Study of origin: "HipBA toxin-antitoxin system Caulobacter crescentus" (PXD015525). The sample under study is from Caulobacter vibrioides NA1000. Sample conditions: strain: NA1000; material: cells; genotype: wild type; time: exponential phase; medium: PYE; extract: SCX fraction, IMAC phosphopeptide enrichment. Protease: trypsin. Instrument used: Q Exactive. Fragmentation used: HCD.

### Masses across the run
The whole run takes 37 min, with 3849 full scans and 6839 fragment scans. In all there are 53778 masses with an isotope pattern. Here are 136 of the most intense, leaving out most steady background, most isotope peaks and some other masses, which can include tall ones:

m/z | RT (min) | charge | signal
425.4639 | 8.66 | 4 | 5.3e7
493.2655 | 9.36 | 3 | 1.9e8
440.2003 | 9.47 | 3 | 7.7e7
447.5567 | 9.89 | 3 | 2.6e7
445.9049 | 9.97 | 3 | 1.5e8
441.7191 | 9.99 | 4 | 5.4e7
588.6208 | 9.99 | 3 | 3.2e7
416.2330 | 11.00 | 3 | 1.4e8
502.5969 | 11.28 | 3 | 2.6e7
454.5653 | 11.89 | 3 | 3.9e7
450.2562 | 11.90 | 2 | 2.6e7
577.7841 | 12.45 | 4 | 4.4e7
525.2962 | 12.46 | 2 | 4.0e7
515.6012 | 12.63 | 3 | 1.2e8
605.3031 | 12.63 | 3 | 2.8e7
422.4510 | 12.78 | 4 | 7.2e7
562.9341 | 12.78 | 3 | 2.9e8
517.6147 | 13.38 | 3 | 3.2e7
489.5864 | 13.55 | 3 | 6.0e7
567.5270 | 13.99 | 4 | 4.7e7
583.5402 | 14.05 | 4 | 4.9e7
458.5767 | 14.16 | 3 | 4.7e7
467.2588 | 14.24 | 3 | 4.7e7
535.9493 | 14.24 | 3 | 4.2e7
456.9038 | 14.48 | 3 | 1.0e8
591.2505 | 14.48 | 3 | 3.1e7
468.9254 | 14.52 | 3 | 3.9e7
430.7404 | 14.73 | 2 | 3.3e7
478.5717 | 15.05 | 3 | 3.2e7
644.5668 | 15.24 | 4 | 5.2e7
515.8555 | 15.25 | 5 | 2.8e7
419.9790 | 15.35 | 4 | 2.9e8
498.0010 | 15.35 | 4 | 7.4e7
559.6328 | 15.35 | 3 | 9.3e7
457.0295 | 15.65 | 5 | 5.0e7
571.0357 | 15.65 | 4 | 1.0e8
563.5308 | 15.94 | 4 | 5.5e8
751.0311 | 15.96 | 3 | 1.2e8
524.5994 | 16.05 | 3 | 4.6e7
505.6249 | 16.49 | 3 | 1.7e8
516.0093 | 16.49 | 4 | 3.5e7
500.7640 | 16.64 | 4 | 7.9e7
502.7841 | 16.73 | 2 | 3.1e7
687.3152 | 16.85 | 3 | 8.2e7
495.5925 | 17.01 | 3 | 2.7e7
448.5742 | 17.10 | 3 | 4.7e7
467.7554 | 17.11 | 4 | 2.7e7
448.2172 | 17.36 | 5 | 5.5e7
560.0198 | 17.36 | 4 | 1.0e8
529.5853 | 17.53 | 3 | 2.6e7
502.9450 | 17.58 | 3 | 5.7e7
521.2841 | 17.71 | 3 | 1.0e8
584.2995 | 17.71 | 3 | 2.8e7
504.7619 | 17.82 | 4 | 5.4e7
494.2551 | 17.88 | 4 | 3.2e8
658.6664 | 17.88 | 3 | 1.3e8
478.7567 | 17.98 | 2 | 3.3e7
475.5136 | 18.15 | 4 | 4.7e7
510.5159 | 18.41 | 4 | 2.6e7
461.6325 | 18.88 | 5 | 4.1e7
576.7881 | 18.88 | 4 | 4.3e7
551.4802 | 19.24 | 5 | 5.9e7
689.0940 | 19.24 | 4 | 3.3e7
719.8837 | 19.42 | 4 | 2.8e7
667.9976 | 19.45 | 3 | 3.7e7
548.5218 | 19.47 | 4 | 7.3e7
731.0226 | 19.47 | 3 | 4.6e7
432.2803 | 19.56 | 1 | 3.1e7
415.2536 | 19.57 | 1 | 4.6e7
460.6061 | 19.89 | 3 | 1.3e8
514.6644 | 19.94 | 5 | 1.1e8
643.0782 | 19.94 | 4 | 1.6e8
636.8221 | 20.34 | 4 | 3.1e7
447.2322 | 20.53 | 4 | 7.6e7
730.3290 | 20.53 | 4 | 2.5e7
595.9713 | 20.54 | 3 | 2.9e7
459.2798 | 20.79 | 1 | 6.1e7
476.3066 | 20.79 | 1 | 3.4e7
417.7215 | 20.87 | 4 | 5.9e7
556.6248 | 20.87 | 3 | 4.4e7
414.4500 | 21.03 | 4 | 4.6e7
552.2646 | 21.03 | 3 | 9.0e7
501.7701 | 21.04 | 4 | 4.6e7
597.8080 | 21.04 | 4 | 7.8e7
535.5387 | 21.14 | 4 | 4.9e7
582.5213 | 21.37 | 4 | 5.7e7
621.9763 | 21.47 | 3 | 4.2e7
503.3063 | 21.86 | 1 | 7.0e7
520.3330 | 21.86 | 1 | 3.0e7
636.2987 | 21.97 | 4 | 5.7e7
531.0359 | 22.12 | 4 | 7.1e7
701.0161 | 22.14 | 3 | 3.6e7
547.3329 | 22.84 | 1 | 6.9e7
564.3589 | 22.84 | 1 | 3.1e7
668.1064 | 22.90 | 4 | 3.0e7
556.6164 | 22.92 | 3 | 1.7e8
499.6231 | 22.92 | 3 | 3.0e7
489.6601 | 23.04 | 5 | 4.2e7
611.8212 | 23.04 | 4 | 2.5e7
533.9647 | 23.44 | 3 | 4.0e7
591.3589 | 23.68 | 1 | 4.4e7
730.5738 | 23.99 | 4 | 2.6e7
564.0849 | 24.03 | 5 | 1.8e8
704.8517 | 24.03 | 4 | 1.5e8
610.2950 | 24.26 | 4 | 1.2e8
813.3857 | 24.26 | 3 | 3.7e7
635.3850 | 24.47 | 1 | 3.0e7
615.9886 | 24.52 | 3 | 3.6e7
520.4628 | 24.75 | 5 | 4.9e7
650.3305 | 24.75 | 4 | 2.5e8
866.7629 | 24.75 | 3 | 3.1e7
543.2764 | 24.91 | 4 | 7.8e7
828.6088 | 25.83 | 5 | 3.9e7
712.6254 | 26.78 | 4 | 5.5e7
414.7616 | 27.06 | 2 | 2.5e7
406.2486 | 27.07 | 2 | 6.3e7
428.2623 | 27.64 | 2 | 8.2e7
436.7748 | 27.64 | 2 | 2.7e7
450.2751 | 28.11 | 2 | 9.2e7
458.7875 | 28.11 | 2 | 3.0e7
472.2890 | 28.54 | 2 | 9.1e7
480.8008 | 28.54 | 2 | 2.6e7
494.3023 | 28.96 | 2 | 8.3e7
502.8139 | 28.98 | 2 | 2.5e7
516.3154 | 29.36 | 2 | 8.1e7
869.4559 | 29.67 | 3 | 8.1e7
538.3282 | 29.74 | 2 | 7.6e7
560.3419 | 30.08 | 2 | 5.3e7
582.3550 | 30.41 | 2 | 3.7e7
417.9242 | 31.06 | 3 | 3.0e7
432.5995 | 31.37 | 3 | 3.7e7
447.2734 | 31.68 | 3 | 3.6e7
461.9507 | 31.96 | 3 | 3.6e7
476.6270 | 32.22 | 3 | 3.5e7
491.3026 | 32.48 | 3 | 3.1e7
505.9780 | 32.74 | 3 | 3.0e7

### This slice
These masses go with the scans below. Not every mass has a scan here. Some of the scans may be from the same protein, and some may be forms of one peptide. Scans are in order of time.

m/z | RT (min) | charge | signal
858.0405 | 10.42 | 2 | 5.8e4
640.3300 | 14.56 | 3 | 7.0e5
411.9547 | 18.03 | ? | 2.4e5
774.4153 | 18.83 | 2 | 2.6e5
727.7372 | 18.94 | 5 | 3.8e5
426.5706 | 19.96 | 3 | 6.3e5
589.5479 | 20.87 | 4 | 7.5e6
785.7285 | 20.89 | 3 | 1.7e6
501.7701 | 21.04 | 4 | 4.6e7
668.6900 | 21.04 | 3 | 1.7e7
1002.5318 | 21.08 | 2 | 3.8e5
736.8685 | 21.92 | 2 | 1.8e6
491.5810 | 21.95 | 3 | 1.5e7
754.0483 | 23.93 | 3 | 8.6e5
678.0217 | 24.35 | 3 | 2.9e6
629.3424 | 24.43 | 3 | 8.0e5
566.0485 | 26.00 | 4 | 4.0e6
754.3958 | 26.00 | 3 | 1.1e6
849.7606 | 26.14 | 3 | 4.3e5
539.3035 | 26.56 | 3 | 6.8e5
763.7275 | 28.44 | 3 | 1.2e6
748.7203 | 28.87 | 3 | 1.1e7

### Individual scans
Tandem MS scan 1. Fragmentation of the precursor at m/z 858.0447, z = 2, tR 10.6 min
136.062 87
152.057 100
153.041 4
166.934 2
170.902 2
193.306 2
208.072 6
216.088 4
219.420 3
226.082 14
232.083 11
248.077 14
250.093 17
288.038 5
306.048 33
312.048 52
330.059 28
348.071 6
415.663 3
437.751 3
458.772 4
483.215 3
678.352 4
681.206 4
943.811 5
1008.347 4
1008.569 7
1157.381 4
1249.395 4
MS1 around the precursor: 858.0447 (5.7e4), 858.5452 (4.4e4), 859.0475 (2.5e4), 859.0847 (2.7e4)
Identified fragments: nothing assigned
Call: none found

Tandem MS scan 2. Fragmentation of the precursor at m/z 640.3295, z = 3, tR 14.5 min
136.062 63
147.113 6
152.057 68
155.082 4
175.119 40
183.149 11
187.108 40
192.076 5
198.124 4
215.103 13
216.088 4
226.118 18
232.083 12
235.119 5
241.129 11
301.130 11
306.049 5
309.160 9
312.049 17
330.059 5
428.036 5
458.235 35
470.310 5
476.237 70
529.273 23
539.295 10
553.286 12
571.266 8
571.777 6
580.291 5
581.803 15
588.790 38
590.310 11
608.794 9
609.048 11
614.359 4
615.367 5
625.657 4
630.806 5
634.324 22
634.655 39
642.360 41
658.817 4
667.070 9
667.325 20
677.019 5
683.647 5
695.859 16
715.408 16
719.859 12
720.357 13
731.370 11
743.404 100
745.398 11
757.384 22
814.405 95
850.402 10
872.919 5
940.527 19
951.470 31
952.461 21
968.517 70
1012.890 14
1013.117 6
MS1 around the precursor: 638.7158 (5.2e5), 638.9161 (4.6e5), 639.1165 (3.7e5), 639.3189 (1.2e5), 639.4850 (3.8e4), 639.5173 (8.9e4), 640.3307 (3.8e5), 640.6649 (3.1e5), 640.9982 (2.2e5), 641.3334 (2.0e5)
Identified fragments:
175.119: y1
458.235: y4
529.273: y5
642.360: y6
757.384: y7
814.405: y8
951.470: y9
476.237: y9++
588.790: y11++
470.310: b4
614.359: b6
743.404: b7
968.517: b9
553.286: b10++
581.803: b11++
695.859: b13++
731.370: b14++
241.129: b2-NH3
630.806: b12-NH3++
715.408: a7
940.527: a9
634.324: p-H2O+++
634.655: p-NH3+++
198.124: int. PQ-CO
226.118: int. PQ
Call: TRVISGEPQHGDLAPADR, probability 99%
Protein: Holliday junction branch migration complex subunit RuvB (ruvB, B8H454)

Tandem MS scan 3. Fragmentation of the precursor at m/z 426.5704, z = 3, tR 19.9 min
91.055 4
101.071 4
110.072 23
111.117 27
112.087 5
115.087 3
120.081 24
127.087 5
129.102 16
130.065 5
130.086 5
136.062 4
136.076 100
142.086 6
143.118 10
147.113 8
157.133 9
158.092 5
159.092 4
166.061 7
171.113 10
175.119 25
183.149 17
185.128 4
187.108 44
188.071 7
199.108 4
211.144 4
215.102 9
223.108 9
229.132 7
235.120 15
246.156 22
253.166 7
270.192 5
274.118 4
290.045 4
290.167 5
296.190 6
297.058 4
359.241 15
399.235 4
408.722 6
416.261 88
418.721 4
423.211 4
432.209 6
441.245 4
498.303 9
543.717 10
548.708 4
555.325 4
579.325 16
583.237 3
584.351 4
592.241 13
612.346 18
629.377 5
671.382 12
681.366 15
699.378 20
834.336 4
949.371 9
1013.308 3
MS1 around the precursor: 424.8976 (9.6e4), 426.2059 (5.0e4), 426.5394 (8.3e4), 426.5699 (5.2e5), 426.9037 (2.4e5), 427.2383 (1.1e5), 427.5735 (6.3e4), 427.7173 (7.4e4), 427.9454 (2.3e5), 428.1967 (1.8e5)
Identified fragments:
175.119: y1
246.156: y2
359.241: y3
416.261: y4
579.325: y5
290.167: y5++
270.192: b2
498.303: b4
555.325: b5
612.346: b6
699.378: b7
158.092: y1-NH3
229.132: y2-NH3
399.235: y4-NH3
253.166: b2-NH3
127.087: b2-NH3++
681.366: b7-H2O
423.211: b8-NH3++
584.351: a6
671.382: a7
143.118: int. GL-CO
157.133: int. LA-CO
171.113: int. GL
185.128: int. LA
112.087: immonium R-NH3
136.076: immonium Y
Call: IRLDGGSYGLAR, probability 50%; alternatively IRIDGGSYGLAR, probability 50%
The sequence fits with Ile and with Leu.
Protein: TonB dependent receptor (CCNA_03615, A0A0H3CDK2)

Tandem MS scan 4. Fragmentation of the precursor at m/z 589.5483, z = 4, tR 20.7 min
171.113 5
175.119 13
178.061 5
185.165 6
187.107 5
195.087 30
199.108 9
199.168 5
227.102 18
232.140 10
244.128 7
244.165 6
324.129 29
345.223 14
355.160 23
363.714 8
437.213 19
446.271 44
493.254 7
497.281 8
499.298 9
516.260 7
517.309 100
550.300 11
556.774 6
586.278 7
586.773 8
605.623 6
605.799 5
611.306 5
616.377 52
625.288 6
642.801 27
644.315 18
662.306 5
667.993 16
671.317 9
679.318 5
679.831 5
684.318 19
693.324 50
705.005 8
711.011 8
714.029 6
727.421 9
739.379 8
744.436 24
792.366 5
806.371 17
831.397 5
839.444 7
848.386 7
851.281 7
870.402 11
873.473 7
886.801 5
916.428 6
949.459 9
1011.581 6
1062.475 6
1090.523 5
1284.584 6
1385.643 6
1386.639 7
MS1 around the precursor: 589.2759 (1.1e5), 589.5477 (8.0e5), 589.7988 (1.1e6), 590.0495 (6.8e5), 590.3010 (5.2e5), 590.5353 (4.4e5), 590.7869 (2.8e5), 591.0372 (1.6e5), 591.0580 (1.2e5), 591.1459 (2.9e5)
Identified fragments:
175.119: y1
232.140: y2
345.223: y3
446.271: y4
517.309: y5
616.377: y6
744.436: y7
873.473: y8
195.087: b2
324.129: b3
437.213: b4
550.300: b5
556.774: b10++
1284.584: b12
642.801: b12++
1385.643: b13
693.324: b13++
806.371: b15++
870.402: b16++
499.298: y5-H2O
363.714: y7-H2O++
684.318: b13-H2O++
171.113: int. IG
199.108: int. TP
227.102: int. PE
355.160: int. PEQ
1386.639: b13 iso1
Call: GHEIIGDRAYGDTPEQVATLGR, probability 99%
Protein: beta-N-acetylhexosaminidase (CCNA_02085, A0A0H3C9G9)

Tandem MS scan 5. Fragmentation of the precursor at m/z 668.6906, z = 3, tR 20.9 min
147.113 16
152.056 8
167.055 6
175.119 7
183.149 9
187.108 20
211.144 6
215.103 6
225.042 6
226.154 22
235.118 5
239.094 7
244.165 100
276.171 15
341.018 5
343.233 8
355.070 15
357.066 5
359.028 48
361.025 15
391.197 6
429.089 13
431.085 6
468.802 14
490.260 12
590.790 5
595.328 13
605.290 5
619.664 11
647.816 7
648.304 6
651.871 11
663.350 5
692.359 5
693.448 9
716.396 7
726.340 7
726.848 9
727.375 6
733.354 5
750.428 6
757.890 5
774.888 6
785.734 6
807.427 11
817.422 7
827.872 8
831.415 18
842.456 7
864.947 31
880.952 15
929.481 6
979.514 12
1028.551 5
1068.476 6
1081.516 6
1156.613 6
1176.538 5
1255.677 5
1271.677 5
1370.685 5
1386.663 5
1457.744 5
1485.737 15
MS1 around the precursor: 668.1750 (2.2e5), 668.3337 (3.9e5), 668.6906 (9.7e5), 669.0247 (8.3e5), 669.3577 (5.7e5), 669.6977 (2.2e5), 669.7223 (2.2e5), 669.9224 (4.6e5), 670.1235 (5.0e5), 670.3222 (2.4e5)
Identified fragments:
147.113: y1
244.165: y2
343.233: y3
468.802: y8++
807.427: y14++
864.947: y15++
619.664: y16+++
276.171: b2
391.197: b3
605.290: b5
733.354: b6
1068.476: b9
726.340: b12++
831.415: b14++
880.952: b15++
929.481: b16++
226.154: y2-H2O
Call: FKDDVQYGDNRLPIVPK, probability 98%
Protein: TonB dependent receptor (CCNA_03615, A0A0H3CDK2)

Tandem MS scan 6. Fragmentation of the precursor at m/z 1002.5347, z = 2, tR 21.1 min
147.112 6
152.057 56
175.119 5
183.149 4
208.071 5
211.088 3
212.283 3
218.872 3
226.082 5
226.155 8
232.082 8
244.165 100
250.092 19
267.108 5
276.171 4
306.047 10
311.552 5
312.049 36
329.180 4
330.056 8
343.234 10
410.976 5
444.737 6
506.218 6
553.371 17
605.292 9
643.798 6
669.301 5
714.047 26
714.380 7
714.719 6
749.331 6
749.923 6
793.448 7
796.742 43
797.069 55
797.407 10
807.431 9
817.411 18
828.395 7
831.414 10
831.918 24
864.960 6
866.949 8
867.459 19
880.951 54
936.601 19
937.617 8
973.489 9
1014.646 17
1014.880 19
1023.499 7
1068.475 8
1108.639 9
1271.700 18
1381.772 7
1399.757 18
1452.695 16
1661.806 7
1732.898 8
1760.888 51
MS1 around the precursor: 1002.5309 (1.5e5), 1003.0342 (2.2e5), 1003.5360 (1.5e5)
The same neutral mass as scan 5, in a different charge state and at about the same time. Recurring here: scan 5's b9, b14++, b15++, y1, y2, y3, y14++ and y15++.
Identified fragments:
147.112: y1
244.165: y2
343.234: y3
553.371: y5
936.601: y8
1108.639: y10
1271.700: y11
1399.757: y12
749.923: y13++
807.431: y14++
864.960: y15++
276.171: b2
506.218: b4
605.292: b5
1068.475: b9
1661.806: b14
831.414: b14++
1760.888: b15
880.951: b15++
226.155: y2-H2O
1381.772: y12-H2O
1732.898: a15
Call: FKDDVQYGDNRLPIVPK, probability 99%
Protein: TonB dependent receptor (CCNA_03615, A0A0H3CDK2)

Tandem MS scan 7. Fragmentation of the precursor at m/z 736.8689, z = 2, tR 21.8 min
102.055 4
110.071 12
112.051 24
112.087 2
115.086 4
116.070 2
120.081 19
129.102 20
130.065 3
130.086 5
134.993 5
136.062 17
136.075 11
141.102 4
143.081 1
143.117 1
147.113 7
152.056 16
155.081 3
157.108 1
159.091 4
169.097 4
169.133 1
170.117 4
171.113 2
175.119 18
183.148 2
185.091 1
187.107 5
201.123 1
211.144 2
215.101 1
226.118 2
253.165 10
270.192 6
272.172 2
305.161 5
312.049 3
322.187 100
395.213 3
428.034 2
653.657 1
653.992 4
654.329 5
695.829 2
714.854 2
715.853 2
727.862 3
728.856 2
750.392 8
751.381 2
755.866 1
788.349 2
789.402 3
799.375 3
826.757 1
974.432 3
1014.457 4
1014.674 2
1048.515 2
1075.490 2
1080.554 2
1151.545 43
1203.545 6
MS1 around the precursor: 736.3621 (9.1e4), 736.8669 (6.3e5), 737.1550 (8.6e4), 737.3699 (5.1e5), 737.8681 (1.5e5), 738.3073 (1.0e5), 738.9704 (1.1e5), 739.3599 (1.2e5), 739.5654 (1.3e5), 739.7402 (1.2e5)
Identified fragments:
175.119: y1
322.187: y2
788.349: y6
974.432: y7
1075.490: y8
1203.545: y9
270.192: b2
1151.545: b9
157.108: y1-H2O
305.161: y2-NH3
253.165: b2-NH3
727.862: p-H2O++
112.087: immonium R-NH3
120.081: immonium F
136.075: immonium Y
159.091: immonium W
Call: IRQTWTYSDFR, probability 99%
Protein: TonB dependent receptor (CCNA_03615, A0A0H3CDK2)

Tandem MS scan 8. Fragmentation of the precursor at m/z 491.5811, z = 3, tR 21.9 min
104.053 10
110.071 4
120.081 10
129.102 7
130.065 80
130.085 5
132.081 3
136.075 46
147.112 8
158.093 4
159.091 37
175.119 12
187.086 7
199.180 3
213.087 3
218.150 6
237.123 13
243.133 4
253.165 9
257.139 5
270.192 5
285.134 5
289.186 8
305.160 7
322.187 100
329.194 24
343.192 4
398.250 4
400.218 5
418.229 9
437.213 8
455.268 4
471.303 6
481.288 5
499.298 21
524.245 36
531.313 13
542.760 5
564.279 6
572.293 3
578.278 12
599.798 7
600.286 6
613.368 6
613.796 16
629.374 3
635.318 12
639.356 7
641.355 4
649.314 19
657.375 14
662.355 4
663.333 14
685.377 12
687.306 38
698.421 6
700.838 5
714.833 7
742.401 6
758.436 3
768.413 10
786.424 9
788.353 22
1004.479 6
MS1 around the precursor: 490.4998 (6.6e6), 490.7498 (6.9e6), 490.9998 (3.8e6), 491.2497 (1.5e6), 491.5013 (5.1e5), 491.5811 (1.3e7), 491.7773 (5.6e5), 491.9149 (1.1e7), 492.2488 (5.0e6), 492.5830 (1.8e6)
The same neutral mass as scan 7, at another charge and at about the same time. Shared peaks include scan 7's b2, y1, y2 and y6.
Identified fragments:
175.119: y1
322.187: y2
437.213: y3
524.245: y4
687.306: y5
788.353: y6
270.192: b2
398.250: b3
499.298: b4
685.377: b5
343.192: b5++
786.424: b6
158.093: y1-NH3
305.160: y2-NH3
253.165: b2-NH3
481.288: b4-H2O
768.413: b6-H2O
471.303: a4
572.293: int. RQTW
120.081: immonium F
136.075: immonium Y
159.091: immonium W
Call: IRQTWTYSDFR, probability 99%
Protein: TonB dependent receptor (CCNA_03615, A0A0H3CDK2)
Probable co-eluting peptide: AQREDAERQAAAMLEAAK (4+, m/z 490.50): y1 147.112, y2 218.150, y3 289.186, y4 418.229, y5 531.313, y6 662.355

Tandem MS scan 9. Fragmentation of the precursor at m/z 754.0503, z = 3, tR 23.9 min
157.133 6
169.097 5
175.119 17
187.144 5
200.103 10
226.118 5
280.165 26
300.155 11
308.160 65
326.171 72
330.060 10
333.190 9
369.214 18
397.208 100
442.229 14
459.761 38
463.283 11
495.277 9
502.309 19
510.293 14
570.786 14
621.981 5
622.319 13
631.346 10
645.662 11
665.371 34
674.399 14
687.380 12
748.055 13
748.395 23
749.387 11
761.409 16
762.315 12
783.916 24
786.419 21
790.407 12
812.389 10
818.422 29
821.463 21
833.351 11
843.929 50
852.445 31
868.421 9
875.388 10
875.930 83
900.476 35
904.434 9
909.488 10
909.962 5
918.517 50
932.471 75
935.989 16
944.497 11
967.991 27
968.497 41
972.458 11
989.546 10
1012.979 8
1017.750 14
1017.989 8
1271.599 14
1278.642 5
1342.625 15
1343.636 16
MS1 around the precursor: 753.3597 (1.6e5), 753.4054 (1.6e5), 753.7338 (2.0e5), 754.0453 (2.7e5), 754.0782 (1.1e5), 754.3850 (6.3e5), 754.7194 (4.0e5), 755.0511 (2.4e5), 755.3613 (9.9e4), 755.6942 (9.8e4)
Identified fragments:
502.309: y4
665.371: y5
333.190: y5++
821.463: y7
918.517: y8
459.761: y8++
989.546: y9
495.277: y9++
687.380: y12++
818.422: y14++
875.930: y15++
932.471: y16++
967.991: y17++
645.662: y17+++
326.171: b3
397.208: b4
510.293: b5
1271.599: b11
1342.625: b12
786.419: y14-CH4SO++
843.929: y15-CH4SO++
900.476: y16-CH4SO++
935.989: y17-CH4SO++
308.160: b3-H2O
369.214: a4
748.055: p-H2O+++
169.097: int. AP
200.103: int. AQ
226.118: int. APG
300.155: int. ALD
748.395: p-H2O+++ iso1
968.497: y17++ iso1
1343.636: b12 iso1
Call: [Gln->pyro-Glu]-QTLALDDM[Oxidation]LRDAPGVYAQRK, probability 99%
Protein: TonB dependent receptor (CCNA_03615, A0A0H3CDK2)

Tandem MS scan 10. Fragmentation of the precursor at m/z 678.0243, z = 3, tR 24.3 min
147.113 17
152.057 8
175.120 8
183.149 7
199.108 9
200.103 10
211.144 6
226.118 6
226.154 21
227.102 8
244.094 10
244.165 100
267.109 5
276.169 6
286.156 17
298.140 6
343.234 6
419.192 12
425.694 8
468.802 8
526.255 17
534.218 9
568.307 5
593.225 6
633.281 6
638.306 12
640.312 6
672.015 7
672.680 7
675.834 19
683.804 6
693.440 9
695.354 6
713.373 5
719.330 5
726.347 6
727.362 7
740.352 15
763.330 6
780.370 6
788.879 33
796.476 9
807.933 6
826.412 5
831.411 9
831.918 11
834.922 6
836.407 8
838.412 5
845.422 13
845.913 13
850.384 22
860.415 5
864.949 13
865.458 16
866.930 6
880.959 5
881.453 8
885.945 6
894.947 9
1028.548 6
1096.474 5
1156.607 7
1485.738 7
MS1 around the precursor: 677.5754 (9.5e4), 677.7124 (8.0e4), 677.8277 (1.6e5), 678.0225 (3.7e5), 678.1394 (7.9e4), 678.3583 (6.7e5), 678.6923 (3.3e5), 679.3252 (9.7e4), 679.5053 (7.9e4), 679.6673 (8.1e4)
Compared with scan 6, the neutral mass is about 28.00 Da heavier. The peaks in common include scan 6's y1, y2, y3 and y15++. Moved by the same mass, divided by the ion's charge: scan 6's b4 to 534.218, b5 to 633.281, b14++ to 845.422, b15++ to 894.947.
Identified fragments:
147.113: y1
244.165: y2
343.234: y3
468.802: y8++
864.949: y15++
419.192: b3
534.218: b4
633.281: b5
683.804: b11++
740.352: b12++
788.879: b13++
845.422: b14++
894.947: b15++
226.154: y2-H2O
286.156: b2-H2O
836.407: b14-H2O++
885.945: b15-H2O++
276.169: a2
672.015: p-H2O+++
183.149: int. LP-CO
211.144: int. LP
865.458: y15++ iso1
Call: [Formyl]-FKDDVQYGDNRLPIVPK, probability 85%
Protein: TonB dependent receptor (CCNA_03615, A0A0H3CDK2)

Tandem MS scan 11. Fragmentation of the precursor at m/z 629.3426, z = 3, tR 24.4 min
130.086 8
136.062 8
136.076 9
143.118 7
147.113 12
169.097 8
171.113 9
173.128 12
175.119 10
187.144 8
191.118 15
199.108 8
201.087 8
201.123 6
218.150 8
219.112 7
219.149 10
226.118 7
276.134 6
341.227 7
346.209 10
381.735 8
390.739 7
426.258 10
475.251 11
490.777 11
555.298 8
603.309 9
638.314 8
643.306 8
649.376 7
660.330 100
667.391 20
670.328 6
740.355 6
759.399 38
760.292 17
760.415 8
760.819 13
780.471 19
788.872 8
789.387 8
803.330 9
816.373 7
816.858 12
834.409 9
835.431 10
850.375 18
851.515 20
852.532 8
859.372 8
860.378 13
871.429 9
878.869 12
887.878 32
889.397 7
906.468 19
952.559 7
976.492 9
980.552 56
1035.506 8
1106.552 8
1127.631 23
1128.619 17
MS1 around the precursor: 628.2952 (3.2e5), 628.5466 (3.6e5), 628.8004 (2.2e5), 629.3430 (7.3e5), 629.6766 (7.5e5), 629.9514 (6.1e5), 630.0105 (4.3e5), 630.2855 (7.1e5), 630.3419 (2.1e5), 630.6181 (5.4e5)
Identified fragments:
147.113: y1
218.150: y2
346.209: y3
475.251: y4
603.309: y5
660.330: y6
759.399: y7
906.468: y8
1035.506: y9
1106.552: y10
341.227: b3
667.391: b6
780.471: b7
390.739: b7++
851.515: b8
426.258: b8++
980.552: b9
490.777: b9++
1127.631: b10
130.086: y1-NH3
201.123: y2-NH3
643.306: y6-NH3
649.376: b6-H2O
381.735: b7-H2O++
952.559: a9
201.087: int. AE
226.118: int. PQ
Call: ALRPQTLAEFVGQEQAK, probability 99%
Protein: Holliday junction branch migration complex subunit RuvB (ruvB, B8H454)

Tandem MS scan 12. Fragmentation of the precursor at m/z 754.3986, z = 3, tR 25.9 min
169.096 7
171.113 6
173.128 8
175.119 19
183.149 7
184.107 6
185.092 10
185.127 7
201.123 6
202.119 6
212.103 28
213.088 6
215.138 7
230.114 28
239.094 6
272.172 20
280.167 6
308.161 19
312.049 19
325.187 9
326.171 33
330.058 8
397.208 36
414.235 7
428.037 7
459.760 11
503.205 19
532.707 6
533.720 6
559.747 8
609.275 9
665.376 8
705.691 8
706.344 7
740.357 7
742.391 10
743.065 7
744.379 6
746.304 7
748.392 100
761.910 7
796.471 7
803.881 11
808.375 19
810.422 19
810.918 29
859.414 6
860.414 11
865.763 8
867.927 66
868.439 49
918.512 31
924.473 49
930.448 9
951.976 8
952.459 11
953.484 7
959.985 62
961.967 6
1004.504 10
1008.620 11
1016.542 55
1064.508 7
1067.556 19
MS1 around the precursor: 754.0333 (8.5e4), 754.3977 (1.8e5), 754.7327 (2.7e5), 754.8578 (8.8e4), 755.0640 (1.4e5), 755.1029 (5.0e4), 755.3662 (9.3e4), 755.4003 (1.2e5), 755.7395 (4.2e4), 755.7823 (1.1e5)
Relative to scan 9, the neutral mass is about 1.04 Da heavier. The peaks in common include that scan's y5, y8 and y8++.
Identified fragments:
665.376: y5
918.512: y8
459.760: y8++
810.422: y14++
867.927: y15++
924.473: y16++
959.985: y17++
1016.542: y18++
230.114: b2
414.235: b4
744.379: y13-NH3++
859.414: y15-NH3++
212.103: b2-H2O
213.088: b2-NH3
325.187: b3-H2O
326.171: b3-NH3
397.208: b4-NH3
740.357: b7-NH3
202.119: a2
748.392: p-H2O+++
169.096: int. AP
185.127: int. LA
215.138: int. TL
810.918: y14++ iso1
Call: QTLALDDMLRDAPGVYAQRK, probability 90%
Protein: TonB dependent receptor (CCNA_03615, A0A0H3CDK2)

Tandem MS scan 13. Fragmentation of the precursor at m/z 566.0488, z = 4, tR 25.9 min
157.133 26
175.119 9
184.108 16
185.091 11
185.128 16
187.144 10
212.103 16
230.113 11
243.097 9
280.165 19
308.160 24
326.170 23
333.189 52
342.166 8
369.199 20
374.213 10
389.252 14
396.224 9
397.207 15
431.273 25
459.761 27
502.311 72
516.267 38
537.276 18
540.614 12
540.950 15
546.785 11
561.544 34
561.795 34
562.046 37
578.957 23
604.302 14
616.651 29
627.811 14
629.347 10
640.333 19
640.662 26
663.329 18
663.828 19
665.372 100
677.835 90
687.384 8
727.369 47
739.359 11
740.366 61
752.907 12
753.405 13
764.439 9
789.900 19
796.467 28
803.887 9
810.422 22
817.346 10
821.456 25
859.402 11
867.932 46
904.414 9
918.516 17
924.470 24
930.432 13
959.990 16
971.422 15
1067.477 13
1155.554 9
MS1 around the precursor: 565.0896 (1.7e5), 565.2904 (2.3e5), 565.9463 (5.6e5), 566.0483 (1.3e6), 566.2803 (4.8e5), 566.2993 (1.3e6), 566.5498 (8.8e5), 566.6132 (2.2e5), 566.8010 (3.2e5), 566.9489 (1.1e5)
Same neutral mass as scan 12, at another charge and at about the same time. Shared peaks include scan 12's b2, y5, y8, y8++, y14++, y15++, y16++ and y17++.
Identified fragments:
431.273: y3
502.311: y4
665.372: y5
333.189: y5++
764.439: y6
821.456: y7
918.516: y8
459.761: y8++
687.384: y12++
752.907: y13++
810.422: y14++
540.614: y14+++
867.932: y15++
578.957: y15+++
924.470: y16++
616.651: y16+++
959.990: y17++
640.333: y17+++
230.113: b2
374.213: y6-NH3++
212.103: b2-H2O
326.170: b3-NH3
396.224: b4-H2O
397.207: b4-NH3
739.359: b7-H2O
627.811: b11-H2O++
663.329: b12-H2O++
740.366: b14-H2O++
789.900: b15-H2O++
561.544: p-H2O++++
561.795: p-NH3++++
157.133: int. LA-CO
185.128: int. LA
540.950: y14+++ iso1
562.046: p-NH3++++ iso1
640.662: y17+++ iso1
663.828: b12-H2O++ iso1
753.405: y13++ iso1
Call: QTLALDDMLRDAPGVYAQRK, probability 99%
Protein: TonB dependent receptor (CCNA_03615, A0A0H3CDK2)

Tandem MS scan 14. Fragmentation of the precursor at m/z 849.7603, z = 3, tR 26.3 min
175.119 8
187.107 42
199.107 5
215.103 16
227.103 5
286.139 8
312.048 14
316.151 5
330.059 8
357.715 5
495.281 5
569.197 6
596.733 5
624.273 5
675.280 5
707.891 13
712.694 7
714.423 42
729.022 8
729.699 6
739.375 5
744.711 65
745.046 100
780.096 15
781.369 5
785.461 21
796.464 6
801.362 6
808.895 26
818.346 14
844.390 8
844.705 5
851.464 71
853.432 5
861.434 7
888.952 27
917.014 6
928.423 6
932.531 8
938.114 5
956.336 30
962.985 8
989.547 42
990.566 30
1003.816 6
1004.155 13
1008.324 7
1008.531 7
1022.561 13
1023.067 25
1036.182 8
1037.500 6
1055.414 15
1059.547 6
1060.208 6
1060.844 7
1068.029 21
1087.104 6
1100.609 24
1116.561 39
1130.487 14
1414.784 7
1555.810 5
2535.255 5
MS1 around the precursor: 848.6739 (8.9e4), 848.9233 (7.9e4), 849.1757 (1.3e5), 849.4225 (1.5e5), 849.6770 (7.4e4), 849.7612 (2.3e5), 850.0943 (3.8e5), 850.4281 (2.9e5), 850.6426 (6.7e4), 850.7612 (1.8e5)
Identified fragments:
714.423: y6
357.715: y6++
785.461: y7
932.531: y8
989.547: y9
495.281: y9++
1414.784: y13
707.891: y13++
888.952: y17++
1068.029: y20++
1116.561: y21++
744.711: y21+++
187.107: b2
316.151: b3
286.139: int. SPT
745.046: y21+++ iso1
Call: SVEPPNFGSMSPTNIGFAPVRSQK, probability 90%
Protein: TonB dependent receptor (CCNA_03615, A0A0H3CDK2)

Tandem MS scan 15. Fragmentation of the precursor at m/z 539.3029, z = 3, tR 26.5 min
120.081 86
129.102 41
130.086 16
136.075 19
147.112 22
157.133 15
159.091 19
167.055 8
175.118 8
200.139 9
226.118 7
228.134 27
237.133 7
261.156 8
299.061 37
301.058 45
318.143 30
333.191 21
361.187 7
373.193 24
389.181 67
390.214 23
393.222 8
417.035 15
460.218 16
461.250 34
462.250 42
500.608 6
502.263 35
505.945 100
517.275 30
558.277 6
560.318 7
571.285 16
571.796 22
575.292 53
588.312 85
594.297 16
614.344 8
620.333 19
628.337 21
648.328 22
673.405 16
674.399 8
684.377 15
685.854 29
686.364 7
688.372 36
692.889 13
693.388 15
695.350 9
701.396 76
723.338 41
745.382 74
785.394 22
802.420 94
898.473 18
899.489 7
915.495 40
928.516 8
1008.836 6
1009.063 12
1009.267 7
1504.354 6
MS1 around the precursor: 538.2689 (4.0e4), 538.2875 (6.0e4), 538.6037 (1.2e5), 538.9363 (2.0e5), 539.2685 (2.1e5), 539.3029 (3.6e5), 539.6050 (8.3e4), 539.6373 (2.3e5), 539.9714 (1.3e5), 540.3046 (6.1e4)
Identified fragments:
147.112: y1
333.191: y2
390.214: y3
461.250: y4
575.292: y5
688.372: y6
802.420: y7
915.495: y8
200.139: b2
517.275: b5
588.312: b6
701.396: b7
928.516: b9
129.102: y1-H2O
130.086: y1-NH3
785.394: y7-NH3
898.473: y8-NH3
571.285: b6-NH3
560.318: a6
673.405: a7
226.118: int. APG
228.134: int. LN
318.143: int. PGY
389.181: int. APGY
502.263: int. PGYAI
136.075: immonium Y
159.091: immonium W
Call: KAPGYAILNLNAGWK, probability 99%
Protein: TonB dependent receptor (CCNA_03615, A0A0H3CDK2)
Probable co-eluting peptide: HVGVSNEFPWGVMR (3+, m/z 538.93): y1 175.118, b2 237.133, b4 393.222, y4 462.250, b6 594.297, y5 648.328, b7 723.338, y6 745.382

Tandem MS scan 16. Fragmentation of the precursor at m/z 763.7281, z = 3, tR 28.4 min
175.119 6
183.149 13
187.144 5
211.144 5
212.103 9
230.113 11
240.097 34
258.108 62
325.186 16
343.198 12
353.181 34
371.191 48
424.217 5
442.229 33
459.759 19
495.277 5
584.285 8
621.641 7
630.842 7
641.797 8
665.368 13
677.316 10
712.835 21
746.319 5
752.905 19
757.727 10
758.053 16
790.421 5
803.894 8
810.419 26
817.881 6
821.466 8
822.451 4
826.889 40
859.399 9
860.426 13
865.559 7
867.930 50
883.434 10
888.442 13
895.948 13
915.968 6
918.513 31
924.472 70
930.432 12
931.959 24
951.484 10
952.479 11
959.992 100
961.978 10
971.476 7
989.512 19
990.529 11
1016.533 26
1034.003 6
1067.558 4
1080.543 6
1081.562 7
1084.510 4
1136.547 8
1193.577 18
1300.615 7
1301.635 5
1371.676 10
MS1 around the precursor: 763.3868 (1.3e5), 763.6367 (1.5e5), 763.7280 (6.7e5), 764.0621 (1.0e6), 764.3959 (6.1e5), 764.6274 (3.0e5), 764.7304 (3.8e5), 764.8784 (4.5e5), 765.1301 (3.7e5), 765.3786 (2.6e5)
Compared with scan 12, this peptide measures about 27.99 Da heavier. Recurring here: scan 12's y5, y8, y8++, y14++, y15++, y16++, y17++ and y18++. Shifted by that mass: scan 12's b2 to 258.108, b4 to 442.229.
Identified fragments:
665.368: y5
821.466: y7
918.513: y8
459.759: y8++
495.277: y9++
630.842: y11++
752.905: y13++
810.419: y14++
867.930: y15++
924.472: y16++
959.992: y17++
1016.533: y18++
258.108: b2
371.191: b3
442.229: b4
1300.615: b11
915.968: y16-NH3++
951.484: y17-NH3++
240.097: b2-H2O
353.181: b3-H2O
424.217: b4-H2O
803.894: b15-H2O++
230.113: a2
343.198: a3
757.727: p-H2O+++
758.053: p-NH3+++
325.186: int. APGV
Call: [Formyl]-QTLALDDMLRDAPGVYAQRK, probability 90%
Protein: TonB dependent receptor (CCNA_03615, A0A0H3CDK2)

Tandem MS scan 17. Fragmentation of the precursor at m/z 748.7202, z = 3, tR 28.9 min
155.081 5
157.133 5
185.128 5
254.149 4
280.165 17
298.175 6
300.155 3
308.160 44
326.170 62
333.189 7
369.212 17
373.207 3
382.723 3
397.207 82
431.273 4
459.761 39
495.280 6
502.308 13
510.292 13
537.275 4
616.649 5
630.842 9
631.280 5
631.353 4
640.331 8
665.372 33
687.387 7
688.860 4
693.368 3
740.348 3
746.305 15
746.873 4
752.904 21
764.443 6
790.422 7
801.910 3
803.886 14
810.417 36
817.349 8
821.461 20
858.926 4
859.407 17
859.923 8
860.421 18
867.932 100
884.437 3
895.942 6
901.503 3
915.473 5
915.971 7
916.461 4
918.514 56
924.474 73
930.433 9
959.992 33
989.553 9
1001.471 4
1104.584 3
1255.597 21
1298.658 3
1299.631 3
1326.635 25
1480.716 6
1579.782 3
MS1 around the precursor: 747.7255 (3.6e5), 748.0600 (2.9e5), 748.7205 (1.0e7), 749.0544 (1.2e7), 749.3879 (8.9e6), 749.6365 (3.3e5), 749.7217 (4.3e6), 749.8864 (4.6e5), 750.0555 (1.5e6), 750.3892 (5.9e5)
Against scan 9, the neutral mass is about 15.99 Da lighter. Shared peaks include scan 9's y5, y5++, y7, y8, y8++, y9, y9++ and y12++. Shifted by that mass, divided by the ion's charge: scan 9's b11 to 1255.597, b12 to 1326.635, y14++ to 810.417, y15++ to 867.932, y16++ to 924.474.
Identified fragments:
431.273: y3
502.308: y4
665.372: y5
333.189: y5++
764.443: y6
382.723: y6++
821.461: y7
918.514: y8
459.761: y8++
989.553: y9
495.280: y9++
1104.584: y10
630.842: y11++
687.387: y12++
752.904: y13++
810.417: y14++
867.932: y15++
924.474: y16++
959.992: y17++
640.331: y17+++
326.170: b3
397.207: b4
510.292: b5
740.348: b7
1255.597: b11
1326.635: b12
1480.716: b14
1579.782: b15
801.910: y14-NH3++
858.926: y15-H2O++
915.473: y16-H2O++
308.160: b3-H2O
298.175: a3
369.212: a4
155.081: int. PG
157.133: int. LA-CO
185.128: int. LA
254.149: int. PGV
300.155: int. ALD
915.971: y16-H2O++ iso1
Call: [Gln->pyro-Glu]-QTLALDDMLRDAPGVYAQRK, probability 99%
Protein: TonB dependent receptor (CCNA_03615, A0A0H3CDK2)

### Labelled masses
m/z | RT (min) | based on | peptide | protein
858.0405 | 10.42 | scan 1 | no label | -
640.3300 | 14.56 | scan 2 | TRVISGEPQHGDLAPADR | ruvB
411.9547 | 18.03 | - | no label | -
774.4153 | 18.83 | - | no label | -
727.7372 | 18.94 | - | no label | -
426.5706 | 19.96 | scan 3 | IRLDGGSYGLAR (I or L uncertain) | TonB dependent receptor (A0A0H3CDK2)
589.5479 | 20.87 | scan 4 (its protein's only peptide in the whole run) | GHEIIGDRAYGDTPEQVATLGR | beta-N-acetylhexosaminidase (A0A0H3C9G9) (rests on one peptide)
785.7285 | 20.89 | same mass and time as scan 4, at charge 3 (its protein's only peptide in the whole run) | GHEIIGDRAYGDTPEQVATLGR | beta-N-acetylhexosaminidase (A0A0H3C9G9) (rests on one peptide)
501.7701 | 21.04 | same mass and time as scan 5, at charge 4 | FKDDVQYGDNRLPIVPK | TonB dependent receptor (A0A0H3CDK2)
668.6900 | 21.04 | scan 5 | FKDDVQYGDNRLPIVPK | TonB dependent receptor (A0A0H3CDK2)
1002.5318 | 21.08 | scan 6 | FKDDVQYGDNRLPIVPK | TonB dependent receptor (A0A0H3CDK2)
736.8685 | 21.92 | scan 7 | IRQTWTYSDFR | TonB dependent receptor (A0A0H3CDK2)
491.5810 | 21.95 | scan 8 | IRQTWTYSDFR | TonB dependent receptor (A0A0H3CDK2)
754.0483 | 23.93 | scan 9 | [Gln->pyro-Glu]-QTLALDDM[Oxidation]LRDAPGVYAQRK | TonB dependent receptor (A0A0H3CDK2)
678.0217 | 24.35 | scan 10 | [Formyl]-FKDDVQYGDNRLPIVPK | TonB dependent receptor (A0A0H3CDK2)
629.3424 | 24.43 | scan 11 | ALRPQTLAEFVGQEQAK | ruvB
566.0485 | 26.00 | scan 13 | QTLALDDMLRDAPGVYAQRK | TonB dependent receptor (A0A0H3CDK2)
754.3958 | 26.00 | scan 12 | QTLALDDMLRDAPGVYAQRK | TonB dependent receptor (A0A0H3CDK2)
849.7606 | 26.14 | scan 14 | SVEPPNFGSMSPTNIGFAPVRSQK | TonB dependent receptor (A0A0H3CDK2)
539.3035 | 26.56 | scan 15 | KAPGYAILNLNAGWK | TonB dependent receptor (A0A0H3CDK2)
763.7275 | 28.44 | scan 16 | [Formyl]-QTLALDDMLRDAPGVYAQRK | TonB dependent receptor (A0A0H3CDK2)
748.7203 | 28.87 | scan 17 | [Gln->pyro-Glu]-QTLALDDMLRDAPGVYAQRK | TonB dependent receptor (A0A0H3CDK2)

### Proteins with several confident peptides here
- Scans 2 and 11: 2 peptides of Holliday junction branch migration complex subunit RuvB (ruvB, B8H454). These scans cover residues 2-36 of its 346 residues.
- Scans 3, 5, 6, 7, 8, 9, 10, 12, 13, 14, 15, 16 and 17: 6 peptides of TonB dependent receptor (CCNA_03615, A0A0H3CDK2). These scans cover residues 78-97, 185-196, 465-488, 556-583 and 620-634 of its 686 residues.